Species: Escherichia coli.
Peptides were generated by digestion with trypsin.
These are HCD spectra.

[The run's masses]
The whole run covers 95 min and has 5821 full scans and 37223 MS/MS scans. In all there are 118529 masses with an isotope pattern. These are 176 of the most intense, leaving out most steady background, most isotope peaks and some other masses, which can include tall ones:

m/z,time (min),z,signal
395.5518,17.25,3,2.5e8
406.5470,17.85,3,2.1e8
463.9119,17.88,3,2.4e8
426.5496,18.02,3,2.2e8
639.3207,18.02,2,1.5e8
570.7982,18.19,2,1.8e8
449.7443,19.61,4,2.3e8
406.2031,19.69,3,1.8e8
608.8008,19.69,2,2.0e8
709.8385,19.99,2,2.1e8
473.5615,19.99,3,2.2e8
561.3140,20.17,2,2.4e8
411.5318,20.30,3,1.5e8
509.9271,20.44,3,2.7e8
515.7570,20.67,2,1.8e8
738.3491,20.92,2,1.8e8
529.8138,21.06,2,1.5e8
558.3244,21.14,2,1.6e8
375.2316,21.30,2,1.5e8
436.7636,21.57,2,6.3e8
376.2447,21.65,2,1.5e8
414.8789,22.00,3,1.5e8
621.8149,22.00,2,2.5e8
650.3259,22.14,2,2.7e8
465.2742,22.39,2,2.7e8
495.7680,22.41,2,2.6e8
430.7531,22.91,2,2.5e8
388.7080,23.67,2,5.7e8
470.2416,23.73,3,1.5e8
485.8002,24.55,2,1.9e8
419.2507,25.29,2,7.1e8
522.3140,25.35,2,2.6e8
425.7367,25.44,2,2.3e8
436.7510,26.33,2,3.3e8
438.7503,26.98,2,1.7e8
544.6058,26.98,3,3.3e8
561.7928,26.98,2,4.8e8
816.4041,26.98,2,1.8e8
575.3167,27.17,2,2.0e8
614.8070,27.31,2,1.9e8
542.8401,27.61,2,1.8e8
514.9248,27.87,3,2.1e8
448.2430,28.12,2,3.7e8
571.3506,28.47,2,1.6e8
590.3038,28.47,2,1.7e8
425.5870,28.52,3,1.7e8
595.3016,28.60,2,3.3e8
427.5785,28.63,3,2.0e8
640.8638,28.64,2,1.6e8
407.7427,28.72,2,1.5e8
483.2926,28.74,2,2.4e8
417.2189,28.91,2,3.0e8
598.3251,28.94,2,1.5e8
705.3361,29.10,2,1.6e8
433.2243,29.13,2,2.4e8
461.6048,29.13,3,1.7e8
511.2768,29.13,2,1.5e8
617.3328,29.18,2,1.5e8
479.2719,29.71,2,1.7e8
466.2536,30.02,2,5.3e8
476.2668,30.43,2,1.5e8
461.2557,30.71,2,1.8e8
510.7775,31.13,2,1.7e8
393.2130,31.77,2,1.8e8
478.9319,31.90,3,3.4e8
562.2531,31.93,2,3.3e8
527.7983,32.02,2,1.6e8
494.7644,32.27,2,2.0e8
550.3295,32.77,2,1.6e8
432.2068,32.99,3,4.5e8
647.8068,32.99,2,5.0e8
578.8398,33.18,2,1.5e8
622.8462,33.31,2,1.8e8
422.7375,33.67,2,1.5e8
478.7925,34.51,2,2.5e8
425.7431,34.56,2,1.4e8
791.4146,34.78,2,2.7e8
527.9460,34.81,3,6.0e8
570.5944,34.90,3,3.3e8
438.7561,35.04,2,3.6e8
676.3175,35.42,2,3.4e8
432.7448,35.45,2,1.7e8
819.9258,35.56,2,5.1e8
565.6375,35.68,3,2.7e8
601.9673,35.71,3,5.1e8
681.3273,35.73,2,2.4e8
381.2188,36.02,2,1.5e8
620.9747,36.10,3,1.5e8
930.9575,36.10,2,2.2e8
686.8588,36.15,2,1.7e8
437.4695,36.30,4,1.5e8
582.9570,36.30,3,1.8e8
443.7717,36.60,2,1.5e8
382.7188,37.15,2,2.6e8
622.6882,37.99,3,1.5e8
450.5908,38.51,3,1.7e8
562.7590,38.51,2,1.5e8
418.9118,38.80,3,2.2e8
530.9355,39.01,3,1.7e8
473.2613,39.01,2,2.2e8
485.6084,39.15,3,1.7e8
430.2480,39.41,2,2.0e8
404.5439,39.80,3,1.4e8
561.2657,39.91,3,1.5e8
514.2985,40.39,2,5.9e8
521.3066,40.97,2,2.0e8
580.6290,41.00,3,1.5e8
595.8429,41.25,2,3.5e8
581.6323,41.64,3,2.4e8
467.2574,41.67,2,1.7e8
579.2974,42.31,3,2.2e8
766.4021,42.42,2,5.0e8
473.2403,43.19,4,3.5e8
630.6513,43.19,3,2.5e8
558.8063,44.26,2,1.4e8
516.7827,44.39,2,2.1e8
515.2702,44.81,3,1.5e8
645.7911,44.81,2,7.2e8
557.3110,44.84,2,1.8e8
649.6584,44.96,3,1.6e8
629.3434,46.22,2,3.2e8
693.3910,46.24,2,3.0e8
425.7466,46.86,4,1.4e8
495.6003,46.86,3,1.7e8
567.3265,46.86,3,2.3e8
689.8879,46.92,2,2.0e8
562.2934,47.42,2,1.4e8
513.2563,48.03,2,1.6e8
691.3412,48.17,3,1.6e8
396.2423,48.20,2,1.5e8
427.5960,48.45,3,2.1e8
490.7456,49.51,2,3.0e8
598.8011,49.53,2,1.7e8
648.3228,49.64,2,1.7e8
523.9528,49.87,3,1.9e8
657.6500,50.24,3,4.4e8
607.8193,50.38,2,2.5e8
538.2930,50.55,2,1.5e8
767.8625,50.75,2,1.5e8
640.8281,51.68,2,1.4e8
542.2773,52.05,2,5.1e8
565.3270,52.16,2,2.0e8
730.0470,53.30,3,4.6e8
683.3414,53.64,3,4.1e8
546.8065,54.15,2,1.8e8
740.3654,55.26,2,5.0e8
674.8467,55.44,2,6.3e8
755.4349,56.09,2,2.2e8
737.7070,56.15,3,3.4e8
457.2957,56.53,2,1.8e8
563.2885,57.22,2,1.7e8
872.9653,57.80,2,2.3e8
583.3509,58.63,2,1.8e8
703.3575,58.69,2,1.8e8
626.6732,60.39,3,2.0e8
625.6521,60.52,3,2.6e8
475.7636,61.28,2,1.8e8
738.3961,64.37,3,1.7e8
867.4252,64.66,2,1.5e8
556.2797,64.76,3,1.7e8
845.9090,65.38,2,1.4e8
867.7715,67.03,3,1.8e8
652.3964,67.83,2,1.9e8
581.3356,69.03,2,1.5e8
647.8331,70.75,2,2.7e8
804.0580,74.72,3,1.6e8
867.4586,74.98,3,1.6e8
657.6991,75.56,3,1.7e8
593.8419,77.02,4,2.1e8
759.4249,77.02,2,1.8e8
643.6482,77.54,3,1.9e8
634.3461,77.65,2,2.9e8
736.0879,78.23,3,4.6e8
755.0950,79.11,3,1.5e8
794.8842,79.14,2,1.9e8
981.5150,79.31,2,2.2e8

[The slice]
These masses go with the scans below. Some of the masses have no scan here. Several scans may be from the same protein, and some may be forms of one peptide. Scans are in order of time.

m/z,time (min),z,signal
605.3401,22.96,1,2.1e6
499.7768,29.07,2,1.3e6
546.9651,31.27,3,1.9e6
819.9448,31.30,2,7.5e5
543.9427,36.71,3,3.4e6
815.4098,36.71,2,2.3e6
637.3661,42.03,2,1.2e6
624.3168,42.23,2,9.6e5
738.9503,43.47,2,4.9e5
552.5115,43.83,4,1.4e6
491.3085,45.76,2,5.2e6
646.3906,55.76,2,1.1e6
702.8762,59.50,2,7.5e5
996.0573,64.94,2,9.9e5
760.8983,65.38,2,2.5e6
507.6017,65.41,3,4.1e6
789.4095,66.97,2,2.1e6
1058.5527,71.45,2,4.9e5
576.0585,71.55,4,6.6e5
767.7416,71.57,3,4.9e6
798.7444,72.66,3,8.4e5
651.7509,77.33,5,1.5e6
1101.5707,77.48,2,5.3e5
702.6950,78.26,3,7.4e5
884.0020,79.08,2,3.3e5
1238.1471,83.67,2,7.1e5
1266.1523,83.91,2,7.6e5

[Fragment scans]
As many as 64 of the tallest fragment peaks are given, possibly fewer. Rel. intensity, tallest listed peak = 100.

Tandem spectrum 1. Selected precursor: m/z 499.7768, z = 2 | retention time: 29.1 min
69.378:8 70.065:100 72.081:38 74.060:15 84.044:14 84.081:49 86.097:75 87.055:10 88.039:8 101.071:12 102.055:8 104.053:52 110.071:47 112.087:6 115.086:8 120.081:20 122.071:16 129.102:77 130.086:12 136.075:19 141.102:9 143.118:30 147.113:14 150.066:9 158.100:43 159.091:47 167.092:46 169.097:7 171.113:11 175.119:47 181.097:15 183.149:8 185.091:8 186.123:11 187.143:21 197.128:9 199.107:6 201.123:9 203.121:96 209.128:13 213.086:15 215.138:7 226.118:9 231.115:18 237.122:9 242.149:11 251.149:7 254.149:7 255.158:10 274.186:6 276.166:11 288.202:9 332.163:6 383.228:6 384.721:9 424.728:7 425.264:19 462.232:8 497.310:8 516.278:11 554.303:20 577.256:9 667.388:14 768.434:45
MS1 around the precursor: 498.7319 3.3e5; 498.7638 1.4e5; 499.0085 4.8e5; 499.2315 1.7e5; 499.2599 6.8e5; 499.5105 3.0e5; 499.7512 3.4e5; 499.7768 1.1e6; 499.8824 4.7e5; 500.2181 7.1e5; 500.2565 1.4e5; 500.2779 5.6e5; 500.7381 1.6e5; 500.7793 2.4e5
Ion assignments:
mz,ion
175.119,y1
288.202,y2
425.264,y3
554.303,y4
667.388,y5
768.434,y6
384.721,y6^2+
231.115,b2
332.163,b3
203.121,a2
72.081,imm. V
74.060,imm. T
84.044,imm. E-18
86.097,imm. L/I
102.055,imm. E
104.053,imm. M
110.071,imm. H
112.087,imm. R-17
Leading candidate: MVTLEHLR (high, 99%)
Protein: tRNA pseudouridine synthase B (truB, P60342)

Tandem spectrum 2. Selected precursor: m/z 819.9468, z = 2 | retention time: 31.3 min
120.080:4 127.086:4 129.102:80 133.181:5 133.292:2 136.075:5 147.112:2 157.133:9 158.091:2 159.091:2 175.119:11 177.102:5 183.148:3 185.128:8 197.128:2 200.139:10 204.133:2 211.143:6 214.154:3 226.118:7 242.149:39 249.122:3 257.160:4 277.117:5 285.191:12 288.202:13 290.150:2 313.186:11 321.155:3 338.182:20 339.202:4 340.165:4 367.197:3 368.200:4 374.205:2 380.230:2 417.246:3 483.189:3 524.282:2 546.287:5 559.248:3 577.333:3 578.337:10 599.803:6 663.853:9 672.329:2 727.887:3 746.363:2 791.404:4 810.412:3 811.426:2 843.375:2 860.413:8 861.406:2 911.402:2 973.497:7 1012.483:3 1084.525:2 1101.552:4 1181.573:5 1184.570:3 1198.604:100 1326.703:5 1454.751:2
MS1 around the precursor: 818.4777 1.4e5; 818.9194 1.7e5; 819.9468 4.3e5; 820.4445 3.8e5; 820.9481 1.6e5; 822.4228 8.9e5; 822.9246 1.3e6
Ion assignments:
mz,ion
175.119,y1
288.202,y2
417.246,y3
546.287,y4
746.363,y6
860.413,y7
973.497,y8
1101.552,y9
1198.604,y10
599.803,y10^2+
1326.703,y11
663.853,y11^2+
1454.751,y13
727.887,y13^2+
185.128,b2
242.149,b3
313.186,b4
158.091,y1-17
843.375,y7-17
1084.525,y9-17
1181.573,y10-17
157.133,a2
214.154,a3
285.191,a4
811.426,precursor-17^2+
200.139,AK internal
226.118,PQ internal
257.160,GAK internal
339.202,PQI internal
524.282,PQINA internal
Leading candidate: ALGAKPQINAEEEIR (high, 99%)
Protein: NH(3)-dependent NAD(+) synthetase (nadE, P18843)

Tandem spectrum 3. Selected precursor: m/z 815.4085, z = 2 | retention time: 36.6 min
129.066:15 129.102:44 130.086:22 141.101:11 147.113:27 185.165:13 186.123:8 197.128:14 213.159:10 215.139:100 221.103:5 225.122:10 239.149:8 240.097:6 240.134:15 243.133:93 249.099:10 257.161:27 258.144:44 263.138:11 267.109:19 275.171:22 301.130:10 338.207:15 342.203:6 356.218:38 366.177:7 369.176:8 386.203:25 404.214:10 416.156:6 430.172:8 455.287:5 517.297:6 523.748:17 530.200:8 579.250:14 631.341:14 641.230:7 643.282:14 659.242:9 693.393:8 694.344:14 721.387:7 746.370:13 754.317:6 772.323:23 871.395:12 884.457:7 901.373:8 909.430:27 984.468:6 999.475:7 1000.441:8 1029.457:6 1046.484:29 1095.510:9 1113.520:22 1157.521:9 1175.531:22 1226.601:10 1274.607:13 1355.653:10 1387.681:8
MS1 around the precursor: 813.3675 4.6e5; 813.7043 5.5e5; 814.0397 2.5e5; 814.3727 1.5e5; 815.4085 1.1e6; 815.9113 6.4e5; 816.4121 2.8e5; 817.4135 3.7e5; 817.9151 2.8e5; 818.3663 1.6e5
Ion assignments:
mz,ion
147.113,y1
275.171,y2
404.214,y3
517.297,y4
631.341,y5
746.370,y6
909.430,y7
1046.484,y8
523.748,y8^2+
1175.531,y9
1274.607,y10
1387.681,y11
694.344,y11^2+
243.133,b2
356.218,b3
455.287,b4
721.387,b6
884.457,b7
999.475,b8
1113.520,b9
1226.601,b10
1355.653,b11
129.102,y1-18
130.086,y1-17
257.161,y2-18
258.144,y2-17
386.203,y3-18
1029.457,y8-17
1157.521,y9-18
225.122,b2-18
338.207,b3-18
1095.510,b9-18
215.139,a2
693.393,a6
185.165,LV-28 internal
213.159,LV internal
249.099,EH-18 internal
267.109,EH internal
301.130,HY internal
342.203,LVE internal
366.177,VEH internal
416.156,HYD internal
430.172,EHY internal
530.200,HYDN internal
Leading candidate: EILVEHYDNIEQK (high, 99%)
Protein: Proline/betaine transporter (proP, P0C0L8)

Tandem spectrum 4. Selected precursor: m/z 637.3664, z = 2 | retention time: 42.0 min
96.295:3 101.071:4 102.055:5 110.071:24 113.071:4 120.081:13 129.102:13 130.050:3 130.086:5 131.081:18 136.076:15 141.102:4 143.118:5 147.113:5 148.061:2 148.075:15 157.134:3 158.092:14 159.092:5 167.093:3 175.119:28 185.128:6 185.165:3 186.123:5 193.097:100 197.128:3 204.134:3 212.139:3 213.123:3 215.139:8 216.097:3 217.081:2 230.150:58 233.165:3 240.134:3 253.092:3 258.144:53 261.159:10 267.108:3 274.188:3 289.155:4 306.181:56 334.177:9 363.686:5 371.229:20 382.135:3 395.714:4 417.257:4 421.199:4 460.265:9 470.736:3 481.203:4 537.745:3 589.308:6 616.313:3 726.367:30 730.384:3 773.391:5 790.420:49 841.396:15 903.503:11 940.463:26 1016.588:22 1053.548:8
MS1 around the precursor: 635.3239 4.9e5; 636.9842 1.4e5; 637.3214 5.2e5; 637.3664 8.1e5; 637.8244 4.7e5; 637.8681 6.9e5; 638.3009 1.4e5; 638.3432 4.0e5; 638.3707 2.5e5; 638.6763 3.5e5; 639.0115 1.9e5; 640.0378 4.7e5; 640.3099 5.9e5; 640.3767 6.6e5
Ion assignments:
mz,ion
175.119,y1
417.257,y3
790.420,y6
395.714,y6^2+
903.503,y7
1016.588,y8
258.144,b2
371.229,b3
158.092,y1-17
773.391,y6-17
240.134,b2-18
131.081,a1
230.150,a2
616.313,PFENK internal
102.055,imm. E
120.081,imm. F
Leading candidate: (cam)-TVLIPFENKR (low, 40%)
Protein: Lon protease (lon, P0A9M0), if the peptide is right

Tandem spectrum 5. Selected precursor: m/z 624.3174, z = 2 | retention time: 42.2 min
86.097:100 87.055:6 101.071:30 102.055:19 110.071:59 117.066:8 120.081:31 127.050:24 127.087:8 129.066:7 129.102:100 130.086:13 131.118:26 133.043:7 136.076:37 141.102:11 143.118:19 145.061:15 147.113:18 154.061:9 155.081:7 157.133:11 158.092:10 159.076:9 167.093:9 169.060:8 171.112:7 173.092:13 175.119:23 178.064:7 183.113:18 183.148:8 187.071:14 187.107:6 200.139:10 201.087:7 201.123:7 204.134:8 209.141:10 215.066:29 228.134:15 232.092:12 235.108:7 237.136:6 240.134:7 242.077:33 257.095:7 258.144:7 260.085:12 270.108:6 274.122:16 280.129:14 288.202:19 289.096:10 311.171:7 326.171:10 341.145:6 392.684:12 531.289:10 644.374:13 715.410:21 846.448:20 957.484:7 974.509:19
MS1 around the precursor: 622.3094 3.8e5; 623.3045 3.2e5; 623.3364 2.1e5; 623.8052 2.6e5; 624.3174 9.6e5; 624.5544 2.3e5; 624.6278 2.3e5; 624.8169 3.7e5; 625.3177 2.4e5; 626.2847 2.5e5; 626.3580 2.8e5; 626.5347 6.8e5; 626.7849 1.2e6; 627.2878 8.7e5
Ion assignments:
mz,ion
175.119,y1
288.202,y2
531.289,y4
644.374,y5
715.410,y6
846.448,y7
974.509,y8
274.122,b2
158.092,y1-17
957.484,y8-17
86.097,imm. L/I
87.055,imm. N
101.071,imm. Q
102.055,imm. E
133.043,imm. C(cam)
Leading candidate: LC(cam)QMAINELR (high, 99%)
Protein: NH(3)-dependent NAD(+) synthetase (nadE, P18843)

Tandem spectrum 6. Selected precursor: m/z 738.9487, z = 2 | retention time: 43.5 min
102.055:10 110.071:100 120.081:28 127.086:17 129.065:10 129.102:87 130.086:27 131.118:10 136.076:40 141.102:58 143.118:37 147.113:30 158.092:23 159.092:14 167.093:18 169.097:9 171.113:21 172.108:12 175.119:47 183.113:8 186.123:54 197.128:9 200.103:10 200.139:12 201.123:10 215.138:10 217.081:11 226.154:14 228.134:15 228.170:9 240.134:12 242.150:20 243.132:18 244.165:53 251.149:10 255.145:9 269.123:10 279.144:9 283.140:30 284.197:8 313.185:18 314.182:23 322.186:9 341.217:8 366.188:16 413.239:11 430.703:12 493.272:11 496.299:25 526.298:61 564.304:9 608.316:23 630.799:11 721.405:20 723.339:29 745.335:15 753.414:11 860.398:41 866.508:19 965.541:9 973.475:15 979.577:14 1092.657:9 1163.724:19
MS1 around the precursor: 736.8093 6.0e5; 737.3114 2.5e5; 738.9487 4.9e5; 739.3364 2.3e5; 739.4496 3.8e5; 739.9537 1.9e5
Ion assignments:
mz,ion
147.113,y1
244.165,y2
526.298,y5
866.508,y8
186.123,b1
314.182,b2
129.102,y1-18
130.086,y1-17
226.154,y2-18
283.140,PGQ internal
313.185,QAL internal
341.217,ILN internal
Leading candidate: (cam)-KQALILNLPGQPK (low, 45%) or K(cam)QALILNLPGQPK (low, 40%)
Too few site-determining ions to place the modification firmly.
Protein: Molybdopterin adenylyltransferase (mog, P0AF04)

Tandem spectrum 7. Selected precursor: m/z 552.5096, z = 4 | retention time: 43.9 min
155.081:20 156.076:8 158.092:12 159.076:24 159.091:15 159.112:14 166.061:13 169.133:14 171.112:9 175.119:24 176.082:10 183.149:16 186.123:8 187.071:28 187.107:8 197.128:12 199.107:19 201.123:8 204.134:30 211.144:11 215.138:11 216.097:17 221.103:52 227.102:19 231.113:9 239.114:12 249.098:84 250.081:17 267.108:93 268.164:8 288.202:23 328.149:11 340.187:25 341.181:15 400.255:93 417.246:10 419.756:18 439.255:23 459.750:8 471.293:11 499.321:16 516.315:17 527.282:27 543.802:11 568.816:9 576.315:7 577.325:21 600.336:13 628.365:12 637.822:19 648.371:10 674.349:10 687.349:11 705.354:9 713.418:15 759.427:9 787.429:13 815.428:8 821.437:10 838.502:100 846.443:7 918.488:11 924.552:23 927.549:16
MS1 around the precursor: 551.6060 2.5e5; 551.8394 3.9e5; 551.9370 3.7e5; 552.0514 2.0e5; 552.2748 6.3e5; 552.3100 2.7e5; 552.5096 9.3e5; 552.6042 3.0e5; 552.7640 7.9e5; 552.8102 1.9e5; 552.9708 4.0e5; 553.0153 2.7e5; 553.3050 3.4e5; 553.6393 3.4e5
Ion assignments: none made
Leading candidate: no reliable match

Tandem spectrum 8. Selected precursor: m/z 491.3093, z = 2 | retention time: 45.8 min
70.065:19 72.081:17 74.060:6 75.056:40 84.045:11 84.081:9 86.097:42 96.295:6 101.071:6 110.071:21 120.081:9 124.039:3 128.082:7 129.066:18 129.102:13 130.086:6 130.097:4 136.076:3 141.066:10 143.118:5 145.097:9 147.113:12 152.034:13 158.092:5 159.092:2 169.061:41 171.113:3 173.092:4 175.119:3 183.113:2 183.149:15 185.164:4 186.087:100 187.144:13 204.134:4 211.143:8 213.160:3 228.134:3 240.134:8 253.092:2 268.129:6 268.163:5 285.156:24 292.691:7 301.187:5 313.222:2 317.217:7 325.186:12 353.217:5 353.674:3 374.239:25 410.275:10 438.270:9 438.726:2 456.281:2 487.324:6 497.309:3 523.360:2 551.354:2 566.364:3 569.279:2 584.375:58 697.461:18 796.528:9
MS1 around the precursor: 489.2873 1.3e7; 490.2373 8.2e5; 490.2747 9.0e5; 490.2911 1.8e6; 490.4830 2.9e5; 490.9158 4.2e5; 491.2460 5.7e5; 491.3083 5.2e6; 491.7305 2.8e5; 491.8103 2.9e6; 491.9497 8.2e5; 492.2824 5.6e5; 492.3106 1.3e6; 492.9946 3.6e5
Ion assignments:
mz,ion
147.113,y1
317.217,y3
374.239,y4
487.324,y5
584.375,y6
292.691,y6^2+
697.461,y7
796.528,y8
186.087,b2
285.156,b3
129.102,y1-18
130.086,y1-17
169.061,b2-17
268.129,b3-17
158.092,a2
143.118,IG-28 internal
171.113,IG internal
183.149,LP-28 internal
185.164,VL-28 internal
211.143,LP internal
213.160,VL internal
228.134,QV internal
268.163,PIG internal
325.186,PIGG internal
438.270,QVLP internal
70.065,imm. P
72.081,imm. V
84.045,imm. Q-17
84.081,imm. K-17
86.097,imm. L/I
101.071,imm. Q
Leading candidate: GQVLPIGGLK (high, 99%)
Protein: Lon protease (lon, P0A9M0)

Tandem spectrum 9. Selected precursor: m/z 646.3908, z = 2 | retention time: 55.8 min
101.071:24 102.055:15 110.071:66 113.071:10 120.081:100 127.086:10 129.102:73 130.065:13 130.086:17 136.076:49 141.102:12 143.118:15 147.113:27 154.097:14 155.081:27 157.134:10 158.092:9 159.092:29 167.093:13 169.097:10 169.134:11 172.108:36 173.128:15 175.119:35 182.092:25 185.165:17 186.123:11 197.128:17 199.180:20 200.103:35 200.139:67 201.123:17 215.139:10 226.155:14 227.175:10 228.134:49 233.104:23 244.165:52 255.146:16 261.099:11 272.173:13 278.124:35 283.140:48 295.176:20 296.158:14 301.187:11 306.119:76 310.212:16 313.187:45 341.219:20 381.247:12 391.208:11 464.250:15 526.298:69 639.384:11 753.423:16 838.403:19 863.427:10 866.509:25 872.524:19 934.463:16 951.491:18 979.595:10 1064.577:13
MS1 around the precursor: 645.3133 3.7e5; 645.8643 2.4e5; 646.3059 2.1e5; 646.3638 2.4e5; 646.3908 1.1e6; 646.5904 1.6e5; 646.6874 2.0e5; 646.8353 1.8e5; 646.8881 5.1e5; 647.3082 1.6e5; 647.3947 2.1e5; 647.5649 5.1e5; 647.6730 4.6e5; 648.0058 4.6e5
Ion assignments:
mz,ion
147.113,y1
244.165,y2
526.298,y5
639.384,y6
753.423,y7
866.509,y8
979.595,y9
200.103,b2
313.187,b3
129.102,y1-18
130.086,y1-17
226.155,y2-18
182.092,b2-18
295.176,b3-18
296.158,b3-17
101.071,a1
172.108,a2
283.140,PGQ internal
341.219,ILN internal
Leading candidate: QALILNLPGQPK (high, 99%)
Protein: Molybdopterin adenylyltransferase (mog, P0AF04)

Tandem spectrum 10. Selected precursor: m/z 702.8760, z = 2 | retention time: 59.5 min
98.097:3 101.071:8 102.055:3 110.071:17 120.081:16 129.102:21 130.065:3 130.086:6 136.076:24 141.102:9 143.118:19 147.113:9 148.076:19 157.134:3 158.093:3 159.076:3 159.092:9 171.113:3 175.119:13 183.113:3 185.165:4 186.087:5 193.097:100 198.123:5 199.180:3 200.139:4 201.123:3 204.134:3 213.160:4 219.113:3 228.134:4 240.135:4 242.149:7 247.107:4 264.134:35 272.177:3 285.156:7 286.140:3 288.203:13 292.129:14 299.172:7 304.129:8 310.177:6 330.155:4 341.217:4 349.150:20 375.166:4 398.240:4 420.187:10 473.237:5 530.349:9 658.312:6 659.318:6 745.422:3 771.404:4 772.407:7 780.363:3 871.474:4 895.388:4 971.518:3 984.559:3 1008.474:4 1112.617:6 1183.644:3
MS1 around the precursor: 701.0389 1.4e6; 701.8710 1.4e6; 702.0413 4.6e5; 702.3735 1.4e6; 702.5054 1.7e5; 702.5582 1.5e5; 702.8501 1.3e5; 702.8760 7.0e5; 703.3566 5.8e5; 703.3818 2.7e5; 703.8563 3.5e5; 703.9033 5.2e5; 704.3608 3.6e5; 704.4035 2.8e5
Ion assignments:
mz,ion
147.113,y1
780.363,y6
895.388,y7
1008.474,y8
171.113,b2
129.102,y1-18
130.086,y1-17
143.118,a2
102.055,imm. E
136.076,imm. Y
Leading candidate: GLILIDPPYEM(ox)K (fairly high, 90%)
Protein: Ribosomal RNA large subunit methyltransferase J (rlmJ, P37634)

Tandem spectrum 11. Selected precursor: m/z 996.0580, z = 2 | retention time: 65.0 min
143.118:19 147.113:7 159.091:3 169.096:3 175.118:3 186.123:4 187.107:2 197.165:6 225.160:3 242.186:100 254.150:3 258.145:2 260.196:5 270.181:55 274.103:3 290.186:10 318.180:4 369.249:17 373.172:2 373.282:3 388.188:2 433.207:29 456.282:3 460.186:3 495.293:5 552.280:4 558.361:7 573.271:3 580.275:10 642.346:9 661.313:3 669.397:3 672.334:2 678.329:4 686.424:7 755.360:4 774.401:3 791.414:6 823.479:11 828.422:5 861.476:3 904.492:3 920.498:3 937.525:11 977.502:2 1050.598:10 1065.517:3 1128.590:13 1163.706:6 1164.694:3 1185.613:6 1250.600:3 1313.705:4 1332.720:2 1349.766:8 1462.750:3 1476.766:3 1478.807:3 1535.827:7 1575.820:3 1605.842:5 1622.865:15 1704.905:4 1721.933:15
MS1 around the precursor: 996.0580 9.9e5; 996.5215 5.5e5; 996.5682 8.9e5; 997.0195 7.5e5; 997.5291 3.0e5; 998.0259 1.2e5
Ion assignments:
mz,ion
147.113,y1
260.196,y2
373.282,y3
558.361,y5
686.424,y6
823.479,y7
937.525,y8
1050.598,y9
1349.766,y11
1478.807,y12
1535.827,y13
1622.865,y14
1721.933,y15
861.476,y15^2+
270.181,b2
369.249,b3
456.282,b4
642.346,b6
828.422,b7
669.397,y6-17
920.498,y8-17
1605.842,y14-17
1704.905,y15-17
495.293,b5-18
242.186,a2
169.096,VS-18 internal
187.107,VS internal
274.103,SGE internal
373.172,VSGE internal
460.186,SGEW internal
159.091,imm. W
Leading candidate: (cam)-VIVSGEWLLNHQGQLIK (medium, 75%)
Protein: Intermembrane transport lipoprotein PqiC (pqiC, P0AB10), if the peptide is right

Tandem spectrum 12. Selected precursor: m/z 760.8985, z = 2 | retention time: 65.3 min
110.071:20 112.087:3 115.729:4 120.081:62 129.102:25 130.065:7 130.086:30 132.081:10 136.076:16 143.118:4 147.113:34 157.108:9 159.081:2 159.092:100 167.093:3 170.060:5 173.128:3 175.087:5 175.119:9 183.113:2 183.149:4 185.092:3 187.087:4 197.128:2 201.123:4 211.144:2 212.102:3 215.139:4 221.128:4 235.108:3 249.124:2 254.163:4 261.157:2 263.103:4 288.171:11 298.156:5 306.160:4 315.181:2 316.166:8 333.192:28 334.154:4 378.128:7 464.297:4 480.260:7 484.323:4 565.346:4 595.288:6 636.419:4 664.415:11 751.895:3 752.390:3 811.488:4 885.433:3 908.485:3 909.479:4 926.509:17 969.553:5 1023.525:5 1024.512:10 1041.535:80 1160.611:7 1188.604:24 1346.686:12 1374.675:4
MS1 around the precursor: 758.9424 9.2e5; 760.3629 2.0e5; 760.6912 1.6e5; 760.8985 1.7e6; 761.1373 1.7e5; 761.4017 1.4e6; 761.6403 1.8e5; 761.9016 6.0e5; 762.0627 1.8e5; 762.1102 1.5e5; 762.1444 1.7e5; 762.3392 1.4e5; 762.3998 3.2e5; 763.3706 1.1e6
Ion assignments:
mz,ion
147.113,y1
333.192,y2
480.260,y3
595.288,y4
254.163,b2
464.297,b4
565.346,b5
664.415,b6
811.488,b7
926.509,b8
1041.535,b9
1188.604,b10
1374.675,b11
129.102,y1-18
130.086,y1-17
315.181,y2-18
316.166,y2-17
1346.686,y11-18
909.479,b8-17
1023.525,b9-18
1024.512,b9-17
636.419,a6
1160.611,a10
751.895,precursor-18^2+
752.390,precursor-17^2+
173.128,TV-28 internal
183.113,TV-18 internal
183.149,PI-28 internal
197.128,IT-18 internal
201.123,TV internal
211.144,PI internal
215.139,IT internal
235.108,FD-28 internal
263.103,FD internal
306.160,FW-28 internal
334.154,FW internal
378.128,FDD internal
112.087,imm. R-17
120.081,imm. F
159.092,imm. W
Leading candidate: RPPITVFDDFWK (high, 99%)
Protein: NH(3)-dependent NAD(+) synthetase (nadE, P18843)

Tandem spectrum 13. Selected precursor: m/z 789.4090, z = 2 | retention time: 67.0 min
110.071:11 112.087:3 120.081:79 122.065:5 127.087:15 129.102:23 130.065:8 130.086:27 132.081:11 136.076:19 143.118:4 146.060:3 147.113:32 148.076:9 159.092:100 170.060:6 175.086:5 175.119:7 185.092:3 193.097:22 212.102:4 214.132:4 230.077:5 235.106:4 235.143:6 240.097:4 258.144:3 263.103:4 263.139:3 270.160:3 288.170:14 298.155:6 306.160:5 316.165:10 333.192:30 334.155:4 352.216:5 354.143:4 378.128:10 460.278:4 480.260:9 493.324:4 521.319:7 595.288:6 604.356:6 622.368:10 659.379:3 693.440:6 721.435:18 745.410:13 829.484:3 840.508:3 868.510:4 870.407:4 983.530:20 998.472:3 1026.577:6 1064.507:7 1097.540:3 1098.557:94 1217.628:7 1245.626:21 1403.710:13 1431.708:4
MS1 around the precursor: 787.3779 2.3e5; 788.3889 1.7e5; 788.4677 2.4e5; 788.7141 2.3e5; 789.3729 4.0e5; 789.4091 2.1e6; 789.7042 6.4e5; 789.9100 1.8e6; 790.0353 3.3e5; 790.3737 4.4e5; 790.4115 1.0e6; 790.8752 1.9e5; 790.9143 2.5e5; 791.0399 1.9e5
Compared with scan 12, this peptide measures about 57.02 Da heavier. The peaks in common include that scan's y1, y2, y3 and y4. Shifted by that mass: that scan's b4 to 521.319, b5 to 622.368, b6 to 721.435, b7 to 868.510, b8 to 983.530.
Ion assignments:
mz,ion
147.113,y1
333.192,y2
480.260,y3
595.288,y4
214.132,b1
521.319,b4
622.368,b5
721.435,b6
868.510,b7
983.530,b8
1098.557,b9
1245.626,b10
1431.708,b11
129.102,y1-18
130.086,y1-17
316.165,y2-17
604.356,b5-18
352.216,b6-18^2+
493.324,a4
693.440,a6
840.508,a7
1217.628,a10
1403.710,a11
235.106,FD-28 internal
263.103,FD internal
306.160,FW-28 internal
334.155,FW internal
378.128,FDD internal
112.087,imm. R-17
120.081,imm. F
159.092,imm. W
Leading candidate: (cam)-RPPITVFDDFWK (medium, 80%)
Protein: NH(3)-dependent NAD(+) synthetase (nadE, P18843), if the peptide is right

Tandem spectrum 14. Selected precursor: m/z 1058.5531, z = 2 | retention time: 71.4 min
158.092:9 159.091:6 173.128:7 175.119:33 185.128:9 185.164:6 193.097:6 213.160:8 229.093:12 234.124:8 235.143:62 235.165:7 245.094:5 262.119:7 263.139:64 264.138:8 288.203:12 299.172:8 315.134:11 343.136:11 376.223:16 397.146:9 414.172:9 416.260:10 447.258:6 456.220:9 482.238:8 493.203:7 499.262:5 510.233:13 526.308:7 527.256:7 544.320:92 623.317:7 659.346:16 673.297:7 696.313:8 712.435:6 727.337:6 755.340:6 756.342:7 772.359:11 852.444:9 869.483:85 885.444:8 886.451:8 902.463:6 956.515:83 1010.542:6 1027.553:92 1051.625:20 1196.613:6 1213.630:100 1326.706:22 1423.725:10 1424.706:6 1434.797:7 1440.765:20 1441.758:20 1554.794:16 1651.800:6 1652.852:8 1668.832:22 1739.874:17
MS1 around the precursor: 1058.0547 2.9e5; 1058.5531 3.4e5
Ion assignments:
mz,ion
175.119,y1
288.203,y2
416.260,y3
544.320,y4
659.346,y5
869.483,y7
956.515,y8
1027.553,y9
1213.630,y10
1326.706,y11
1440.765,y12
1554.794,y13
1668.832,y14
1739.874,y15
263.139,b2
376.223,b3
447.258,b4
902.463,b8
158.092,y1-17
526.308,y4-18
1196.613,y10-17
1423.725,y12-17
772.359,b7-17
885.444,b8-17
235.143,a2
185.128,IA internal
185.164,VI-28 internal
213.160,VI internal
229.093,NN internal
299.172,IAN internal
343.136,NNN internal
414.172,ANNN internal
456.220,NNNL internal
159.091,imm. W
886.451,b8-17 isotope
1441.758,y12 isotope
Leading candidate: YVIANNNLWASPLDQQLR picked at isotope +1 (high, 99%)
Protein: Intermembrane transport lipoprotein PqiC (pqiC, P0AB10)

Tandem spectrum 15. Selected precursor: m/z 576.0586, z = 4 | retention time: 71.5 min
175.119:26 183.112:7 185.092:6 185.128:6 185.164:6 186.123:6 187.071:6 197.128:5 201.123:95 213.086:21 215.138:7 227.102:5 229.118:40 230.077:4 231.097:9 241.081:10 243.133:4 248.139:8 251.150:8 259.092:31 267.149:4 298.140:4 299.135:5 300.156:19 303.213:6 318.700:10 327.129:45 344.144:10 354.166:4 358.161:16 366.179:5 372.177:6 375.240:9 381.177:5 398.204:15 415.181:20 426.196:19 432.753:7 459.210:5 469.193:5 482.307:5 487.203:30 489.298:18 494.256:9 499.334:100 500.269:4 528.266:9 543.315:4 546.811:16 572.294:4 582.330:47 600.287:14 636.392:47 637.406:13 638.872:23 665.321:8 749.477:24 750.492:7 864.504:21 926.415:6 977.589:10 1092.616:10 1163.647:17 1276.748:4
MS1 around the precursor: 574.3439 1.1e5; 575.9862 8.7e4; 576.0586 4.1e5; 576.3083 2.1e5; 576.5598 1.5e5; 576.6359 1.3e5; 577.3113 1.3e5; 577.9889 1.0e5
Ion assignments:
mz,ion
175.119,y1
303.213,y2
499.334,y4
636.392,y5
318.700,y5^2+
749.477,y6
375.240,y6^2+
864.504,y7
432.753,y7^2+
977.589,y8
489.298,y8^2+
1092.616,y9
546.811,y9^2+
1163.647,y10
582.330,y10^2+
638.872,y11^2+
229.118,b2
358.161,b3
487.203,b4
600.287,b5
926.415,b8
482.307,y4-17
469.193,b4-18
201.123,a2
459.210,a4
572.294,a5
185.092,PD-28 internal
185.128,IA internal
187.071,AD internal
197.128,PV internal
213.086,PD internal
215.138,LE-28 internal
230.077,DN internal
231.097,EE-28 internal
241.081,EE-18 internal
243.133,LE internal
251.150,IH internal
259.092,EE internal
300.156,IAD internal
327.129,PDN internal
344.144,DLD internal
354.166,LEE-18 internal
366.179,DIH internal
372.177,LEE internal
415.181,ADLD internal
426.196,PDNV internal
Leading candidate: DLEEIPDNVIADLDIHPVKR (high, 99%)
Protein: Lon protease (lon, P0A9M0)

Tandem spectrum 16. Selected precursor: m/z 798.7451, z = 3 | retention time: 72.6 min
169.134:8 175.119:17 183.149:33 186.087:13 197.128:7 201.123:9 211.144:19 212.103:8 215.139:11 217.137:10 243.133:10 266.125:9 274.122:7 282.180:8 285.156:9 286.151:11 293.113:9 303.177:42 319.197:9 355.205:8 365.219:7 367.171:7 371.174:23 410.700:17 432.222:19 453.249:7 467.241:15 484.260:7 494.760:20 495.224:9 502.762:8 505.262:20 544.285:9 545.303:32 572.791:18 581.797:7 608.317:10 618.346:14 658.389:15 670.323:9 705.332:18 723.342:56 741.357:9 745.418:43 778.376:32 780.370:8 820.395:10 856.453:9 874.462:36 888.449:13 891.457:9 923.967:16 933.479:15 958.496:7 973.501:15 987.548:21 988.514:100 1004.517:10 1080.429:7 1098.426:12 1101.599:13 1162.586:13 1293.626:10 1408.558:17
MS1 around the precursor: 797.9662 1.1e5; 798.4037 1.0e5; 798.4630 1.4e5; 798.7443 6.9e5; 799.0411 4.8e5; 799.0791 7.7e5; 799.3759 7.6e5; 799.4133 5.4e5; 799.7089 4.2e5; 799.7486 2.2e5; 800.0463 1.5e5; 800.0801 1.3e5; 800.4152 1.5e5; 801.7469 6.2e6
Ion assignments:
mz,ion
319.197,y3
505.262,y5
618.346,y6
778.376,y7
891.457,y8
988.514,y9
494.760,y9^2+
1101.599,y10
266.125,b3
367.171,b4
608.317,b7
723.342,b8
820.395,b9
410.700,b9^2+
933.479,b10
467.241,b10^2+
1004.517,b11
502.762,b11^2+
1162.586,b13
581.797,b13^2+
1293.626,b14
705.332,b8-18
544.285,b12-18^2+
572.791,b13-18^2+
183.149,PL-28 internal
211.144,PL internal
274.122,IC(cam) internal
282.180,PLA internal
371.174,PIC(cam) internal
484.260,LPIC(cam) internal
670.323,PIC(cam)LGE internal
Leading candidate: AGHTGALDPLATGMLPIC(cam)LGEATK (high, 99%)
Protein: tRNA pseudouridine synthase B (truB, P60342)

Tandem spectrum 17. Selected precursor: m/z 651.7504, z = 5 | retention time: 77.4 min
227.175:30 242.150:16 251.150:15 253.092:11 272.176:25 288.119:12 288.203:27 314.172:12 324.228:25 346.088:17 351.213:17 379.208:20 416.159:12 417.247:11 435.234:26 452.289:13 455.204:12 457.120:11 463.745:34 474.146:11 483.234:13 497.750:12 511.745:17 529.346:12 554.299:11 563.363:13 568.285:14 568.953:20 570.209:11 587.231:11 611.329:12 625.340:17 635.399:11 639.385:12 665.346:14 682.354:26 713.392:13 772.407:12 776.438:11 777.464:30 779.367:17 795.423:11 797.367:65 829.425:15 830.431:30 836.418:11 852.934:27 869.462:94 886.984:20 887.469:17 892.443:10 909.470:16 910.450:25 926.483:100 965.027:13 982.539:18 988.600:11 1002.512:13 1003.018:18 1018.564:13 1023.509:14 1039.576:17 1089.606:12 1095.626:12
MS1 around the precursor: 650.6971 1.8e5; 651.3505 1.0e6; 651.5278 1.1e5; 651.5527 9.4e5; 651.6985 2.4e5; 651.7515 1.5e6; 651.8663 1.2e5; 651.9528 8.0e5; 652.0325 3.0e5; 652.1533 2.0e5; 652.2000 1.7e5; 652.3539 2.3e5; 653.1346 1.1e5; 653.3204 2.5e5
Ion assignments: none made
Leading candidate: no confident match

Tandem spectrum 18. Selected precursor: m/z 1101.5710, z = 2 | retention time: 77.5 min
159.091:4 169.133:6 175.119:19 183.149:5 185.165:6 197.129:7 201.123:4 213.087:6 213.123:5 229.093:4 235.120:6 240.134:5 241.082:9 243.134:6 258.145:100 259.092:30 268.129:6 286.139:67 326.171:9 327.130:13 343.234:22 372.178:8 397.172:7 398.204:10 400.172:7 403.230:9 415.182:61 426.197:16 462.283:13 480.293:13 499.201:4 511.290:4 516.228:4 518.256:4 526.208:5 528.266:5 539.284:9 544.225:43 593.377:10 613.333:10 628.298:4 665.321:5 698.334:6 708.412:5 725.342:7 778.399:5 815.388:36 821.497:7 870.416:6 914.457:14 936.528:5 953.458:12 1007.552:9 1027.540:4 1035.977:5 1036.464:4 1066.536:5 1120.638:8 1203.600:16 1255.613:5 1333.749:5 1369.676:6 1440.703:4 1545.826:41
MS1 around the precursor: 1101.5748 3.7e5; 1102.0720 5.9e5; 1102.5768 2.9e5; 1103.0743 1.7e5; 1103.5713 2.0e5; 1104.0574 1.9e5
Ion assignments:
mz,ion
343.234,y3
480.293,y4
593.377,y5
1007.552,y9
1120.638,y10
1333.749,y12
1545.826,y14
286.139,b2
415.182,b3
544.225,b4
462.283,y4-18
268.129,b2-18
397.172,b3-18
258.145,a2
516.228,a4
169.133,PV-28 internal
197.129,PV internal
213.087,PD internal
235.120,HP internal
241.082,EE-18 internal
243.134,LE internal
259.092,EE internal
326.171,IPD internal
327.130,PDN internal
372.178,LEE internal
426.197,PDNV internal
539.284,PDNVI internal
Leading candidate: (cam)-DLEEIPDNVIADLDIHPVK (medium, 65%) or D(cam)LEEIPDNVIADLDIHPVK (very low, 5%)
Too few site-determining ions to place the modification firmly.
Protein: Lon protease (lon, P0A9M0), if the peptide is right

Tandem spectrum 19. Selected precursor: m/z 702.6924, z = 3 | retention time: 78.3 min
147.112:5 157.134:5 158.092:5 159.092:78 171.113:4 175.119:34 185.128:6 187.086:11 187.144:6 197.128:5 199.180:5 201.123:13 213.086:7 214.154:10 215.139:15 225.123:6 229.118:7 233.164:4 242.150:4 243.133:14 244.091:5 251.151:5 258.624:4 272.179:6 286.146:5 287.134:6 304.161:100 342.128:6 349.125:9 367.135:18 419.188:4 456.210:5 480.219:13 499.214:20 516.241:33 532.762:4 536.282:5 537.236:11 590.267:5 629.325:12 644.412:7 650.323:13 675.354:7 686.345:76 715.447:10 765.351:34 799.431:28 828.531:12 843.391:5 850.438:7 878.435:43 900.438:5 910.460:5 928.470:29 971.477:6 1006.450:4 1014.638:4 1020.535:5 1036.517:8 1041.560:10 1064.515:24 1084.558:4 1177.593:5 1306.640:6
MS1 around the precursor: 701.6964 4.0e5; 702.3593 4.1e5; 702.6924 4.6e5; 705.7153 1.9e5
Ion assignments:
mz,ion
175.119,y1
304.161,y2
419.188,y3
516.241,y4
258.624,y4^2+
629.325,y5
686.345,y6
799.431,y7
928.470,y8
1041.560,y9
367.135,b3
480.219,b4
537.236,b5
650.323,b6
765.351,b7
878.435,b8
1064.515,b9
532.762,b9^2+
1177.593,b10
1306.640,b11
158.092,y1-17
287.134,y2-17
499.214,y4-17
910.460,y8-18
349.125,b3-18
850.438,a8
1036.517,a9
171.113,LG internal
201.123,ID-28 internal
213.086,PD internal
215.139,IE-28 internal
225.123,IE-18 internal
229.118,ID internal
243.133,IE internal
251.151,HL internal
342.128,PDE internal
159.092,imm. W
Leading candidate: NDHLGIDLWIELGLPDER picked at isotope +1 (high, 99%)
Protein: Uncharacterized protein YaeQ (yaeQ, P0AA97)

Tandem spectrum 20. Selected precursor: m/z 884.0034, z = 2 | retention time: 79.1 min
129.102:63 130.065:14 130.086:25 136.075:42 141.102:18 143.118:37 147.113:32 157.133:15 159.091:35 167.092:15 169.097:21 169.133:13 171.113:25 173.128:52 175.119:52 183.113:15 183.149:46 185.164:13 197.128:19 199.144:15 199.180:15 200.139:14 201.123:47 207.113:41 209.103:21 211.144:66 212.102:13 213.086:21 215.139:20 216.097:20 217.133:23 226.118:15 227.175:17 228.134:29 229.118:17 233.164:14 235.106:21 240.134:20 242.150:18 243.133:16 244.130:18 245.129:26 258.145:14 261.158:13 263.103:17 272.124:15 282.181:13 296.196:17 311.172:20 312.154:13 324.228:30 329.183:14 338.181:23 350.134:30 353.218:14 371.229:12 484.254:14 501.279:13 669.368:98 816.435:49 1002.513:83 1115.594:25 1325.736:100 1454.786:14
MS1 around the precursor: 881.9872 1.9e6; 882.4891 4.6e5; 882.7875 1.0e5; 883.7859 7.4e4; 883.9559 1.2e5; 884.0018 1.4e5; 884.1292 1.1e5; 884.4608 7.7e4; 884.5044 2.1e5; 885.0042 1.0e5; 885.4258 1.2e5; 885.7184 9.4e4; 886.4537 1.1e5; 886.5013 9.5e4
Ion assignments:
mz,ion
175.119,y1
501.279,y5
669.368,y7
816.435,y8
1002.513,y9
1115.594,y10
1325.736,y12
201.123,b2
371.229,b4
484.254,y5-17
183.113,b2-18
296.196,b3-18
353.218,b4-18
173.128,a2
226.118,GAP internal
240.134,APA internal
242.150,LGA internal
282.181,APL internal
311.172,APAA internal
324.228,PLI internal
159.091,imm. W
Leading candidate: SLLGAPLIWFPAPAASR (high, 99%)
Protein: Murein peptide amidase A (mpaA, P0ACV7)

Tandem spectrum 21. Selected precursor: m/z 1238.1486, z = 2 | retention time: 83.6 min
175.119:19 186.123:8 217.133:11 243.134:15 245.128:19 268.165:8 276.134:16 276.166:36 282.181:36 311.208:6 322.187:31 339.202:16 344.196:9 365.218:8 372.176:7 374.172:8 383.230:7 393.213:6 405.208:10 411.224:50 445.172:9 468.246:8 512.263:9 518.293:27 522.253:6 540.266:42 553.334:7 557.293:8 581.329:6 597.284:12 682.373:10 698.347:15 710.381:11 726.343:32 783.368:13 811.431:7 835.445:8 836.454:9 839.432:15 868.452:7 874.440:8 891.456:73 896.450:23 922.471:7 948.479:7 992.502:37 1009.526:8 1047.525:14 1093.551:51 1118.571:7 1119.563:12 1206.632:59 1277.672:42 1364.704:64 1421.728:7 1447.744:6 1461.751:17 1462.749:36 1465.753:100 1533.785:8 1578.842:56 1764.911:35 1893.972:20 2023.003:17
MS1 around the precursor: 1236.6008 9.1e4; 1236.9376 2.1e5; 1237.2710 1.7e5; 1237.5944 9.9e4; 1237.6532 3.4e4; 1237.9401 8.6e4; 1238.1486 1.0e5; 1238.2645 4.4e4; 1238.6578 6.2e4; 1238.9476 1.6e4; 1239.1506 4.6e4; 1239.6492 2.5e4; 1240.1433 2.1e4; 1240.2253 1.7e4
Ion assignments:
mz,ion
175.119,y1
276.166,y2
405.208,y3
518.293,y4
891.456,y7
992.502,y8
1093.551,y9
1206.632,y10
1277.672,y11
1364.704,y12
1465.753,y13
1578.842,y14
1764.911,y15
1893.972,y16
2023.003,y17
268.165,b3
339.202,b4
581.329,b6
896.450,b8
1009.526,b9
1447.744,y13-18
311.208,a4
553.334,a6
868.452,a8
217.133,PF-28 internal
243.134,LE internal
245.128,PF internal
282.181,IPA internal
372.176,LEE internal
374.172,PFE internal
411.224,PALE internal
445.172,EEW internal
540.266,PALEE internal
726.343,PALEEW internal
Leading candidate: GIPALEEWLTSALTTPFELETR picked at isotope +1 (high, 99%)
Protein: Molybdopterin adenylyltransferase (mog, P0AF04)

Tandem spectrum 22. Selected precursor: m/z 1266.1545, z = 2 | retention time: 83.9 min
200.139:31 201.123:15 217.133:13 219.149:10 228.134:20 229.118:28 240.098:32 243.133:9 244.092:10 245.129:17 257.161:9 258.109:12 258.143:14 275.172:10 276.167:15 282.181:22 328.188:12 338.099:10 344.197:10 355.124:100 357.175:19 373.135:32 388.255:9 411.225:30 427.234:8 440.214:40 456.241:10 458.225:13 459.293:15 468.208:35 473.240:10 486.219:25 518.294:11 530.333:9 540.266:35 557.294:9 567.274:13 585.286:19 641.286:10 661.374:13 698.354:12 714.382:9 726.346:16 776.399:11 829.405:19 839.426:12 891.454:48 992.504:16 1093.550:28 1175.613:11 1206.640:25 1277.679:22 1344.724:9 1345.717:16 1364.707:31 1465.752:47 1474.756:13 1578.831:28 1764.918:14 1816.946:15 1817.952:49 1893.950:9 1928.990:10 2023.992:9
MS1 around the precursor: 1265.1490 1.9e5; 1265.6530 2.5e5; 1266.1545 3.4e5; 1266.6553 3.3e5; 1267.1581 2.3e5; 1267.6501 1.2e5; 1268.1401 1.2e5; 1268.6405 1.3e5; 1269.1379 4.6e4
Ion assignments:
mz,ion
276.167,y2
518.294,y4
891.454,y7
992.504,y8
1093.550,y9
1206.640,y10
1277.679,y11
1364.707,y12
1465.752,y13
1578.831,y14
1764.918,y15
1893.950,y16
228.134,b2
776.399,y6-18
200.139,a2
282.181,IPA internal
411.225,PALE internal
540.266,PALEE internal
726.346,PALEEW internal
Leading candidate: (cam)-GIPALEEWLTSALTTPFELETR (low, 60%)
Protein: Molybdopterin adenylyltransferase (mog, P0AF04), if the peptide is right

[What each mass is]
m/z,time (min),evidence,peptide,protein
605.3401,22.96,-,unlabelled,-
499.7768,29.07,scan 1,MVTLEHLR,truB
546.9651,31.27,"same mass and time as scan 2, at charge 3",ALGAKPQINAEEEIR,nadE
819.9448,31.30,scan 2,ALGAKPQINAEEEIR,nadE
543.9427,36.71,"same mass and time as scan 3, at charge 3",EILVEHYDNIEQK,proP
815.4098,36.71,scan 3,EILVEHYDNIEQK,proP
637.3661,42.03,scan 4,(cam)-TVLIPFENKR (only a guess),"lon, if the peptide is right"
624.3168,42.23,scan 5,LC(cam)QMAINELR,nadE
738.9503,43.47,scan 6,(cam)-KQALILNLPGQPK (site uncertain),mog
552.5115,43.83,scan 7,unlabelled,-
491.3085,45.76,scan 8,GQVLPIGGLK,lon
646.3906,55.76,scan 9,QALILNLPGQPK,mog
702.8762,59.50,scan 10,GLILIDPPYEM(ox)K,rlmJ
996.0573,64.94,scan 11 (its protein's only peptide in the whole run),(cam)-VIVSGEWLLNHQGQLIK (uncertain),"pqiC, if the peptide is right (rests on one peptide)"
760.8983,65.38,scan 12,RPPITVFDDFWK,nadE
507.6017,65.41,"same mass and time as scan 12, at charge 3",RPPITVFDDFWK,nadE
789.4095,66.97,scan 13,(cam)-RPPITVFDDFWK (uncertain),"nadE, if the peptide is right"
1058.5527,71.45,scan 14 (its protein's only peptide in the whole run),YVIANNNLWASPLDQQLR picked at isotope +1,pqiC (rests on one peptide)
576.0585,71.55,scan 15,DLEEIPDNVIADLDIHPVKR,lon
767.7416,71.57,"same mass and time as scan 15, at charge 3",DLEEIPDNVIADLDIHPVKR,lon
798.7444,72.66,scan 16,AGHTGALDPLATGMLPIC(cam)LGEATK,truB
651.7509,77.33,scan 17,unlabelled,-
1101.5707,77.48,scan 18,(cam)-DLEEIPDNVIADLDIHPVK (uncertain),"lon, if the peptide is right"
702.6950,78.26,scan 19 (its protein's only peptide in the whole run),NDHLGIDLWIELGLPDER picked at isotope +1,yaeQ (rests on one peptide)
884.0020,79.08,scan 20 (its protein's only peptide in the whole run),SLLGAPLIWFPAPAASR,mpaA (rests on one peptide)
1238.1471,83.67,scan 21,GIPALEEWLTSALTTPFELETR picked at isotope +1,mog
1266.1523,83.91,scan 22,(cam)-GIPALEEWLTSALTTPFELETR (uncertain),"mog, if the peptide is right"

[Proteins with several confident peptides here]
- Scans 1 and 16: 2 peptides of tRNA pseudouridine synthase B (truB, P60342). These scans cover residues 41-64 and 213-220 of its 314 residues.
- Scans 2, 5 and 12: 3 peptides of NH(3)-dependent NAD(+) synthetase (nadE, P18843). These scans cover residues 10-24, 59-68 and 263-274 of its 275 residues. Scan 13 may belong here too.
- Scans 6, 9 and 21: 3 peptides of Molybdopterin adenylyltransferase (mog, P0AF04). These scans cover residues 24-45 and 125-137 of its 195 residues. Scan 22 may belong here too.
- Scans 8 and 15: 2 peptides of Lon protease (lon, P0A9M0). These scans cover residues 711-720 and 743-762 of its 784 residues. Scans 4 and 18 may belong here too.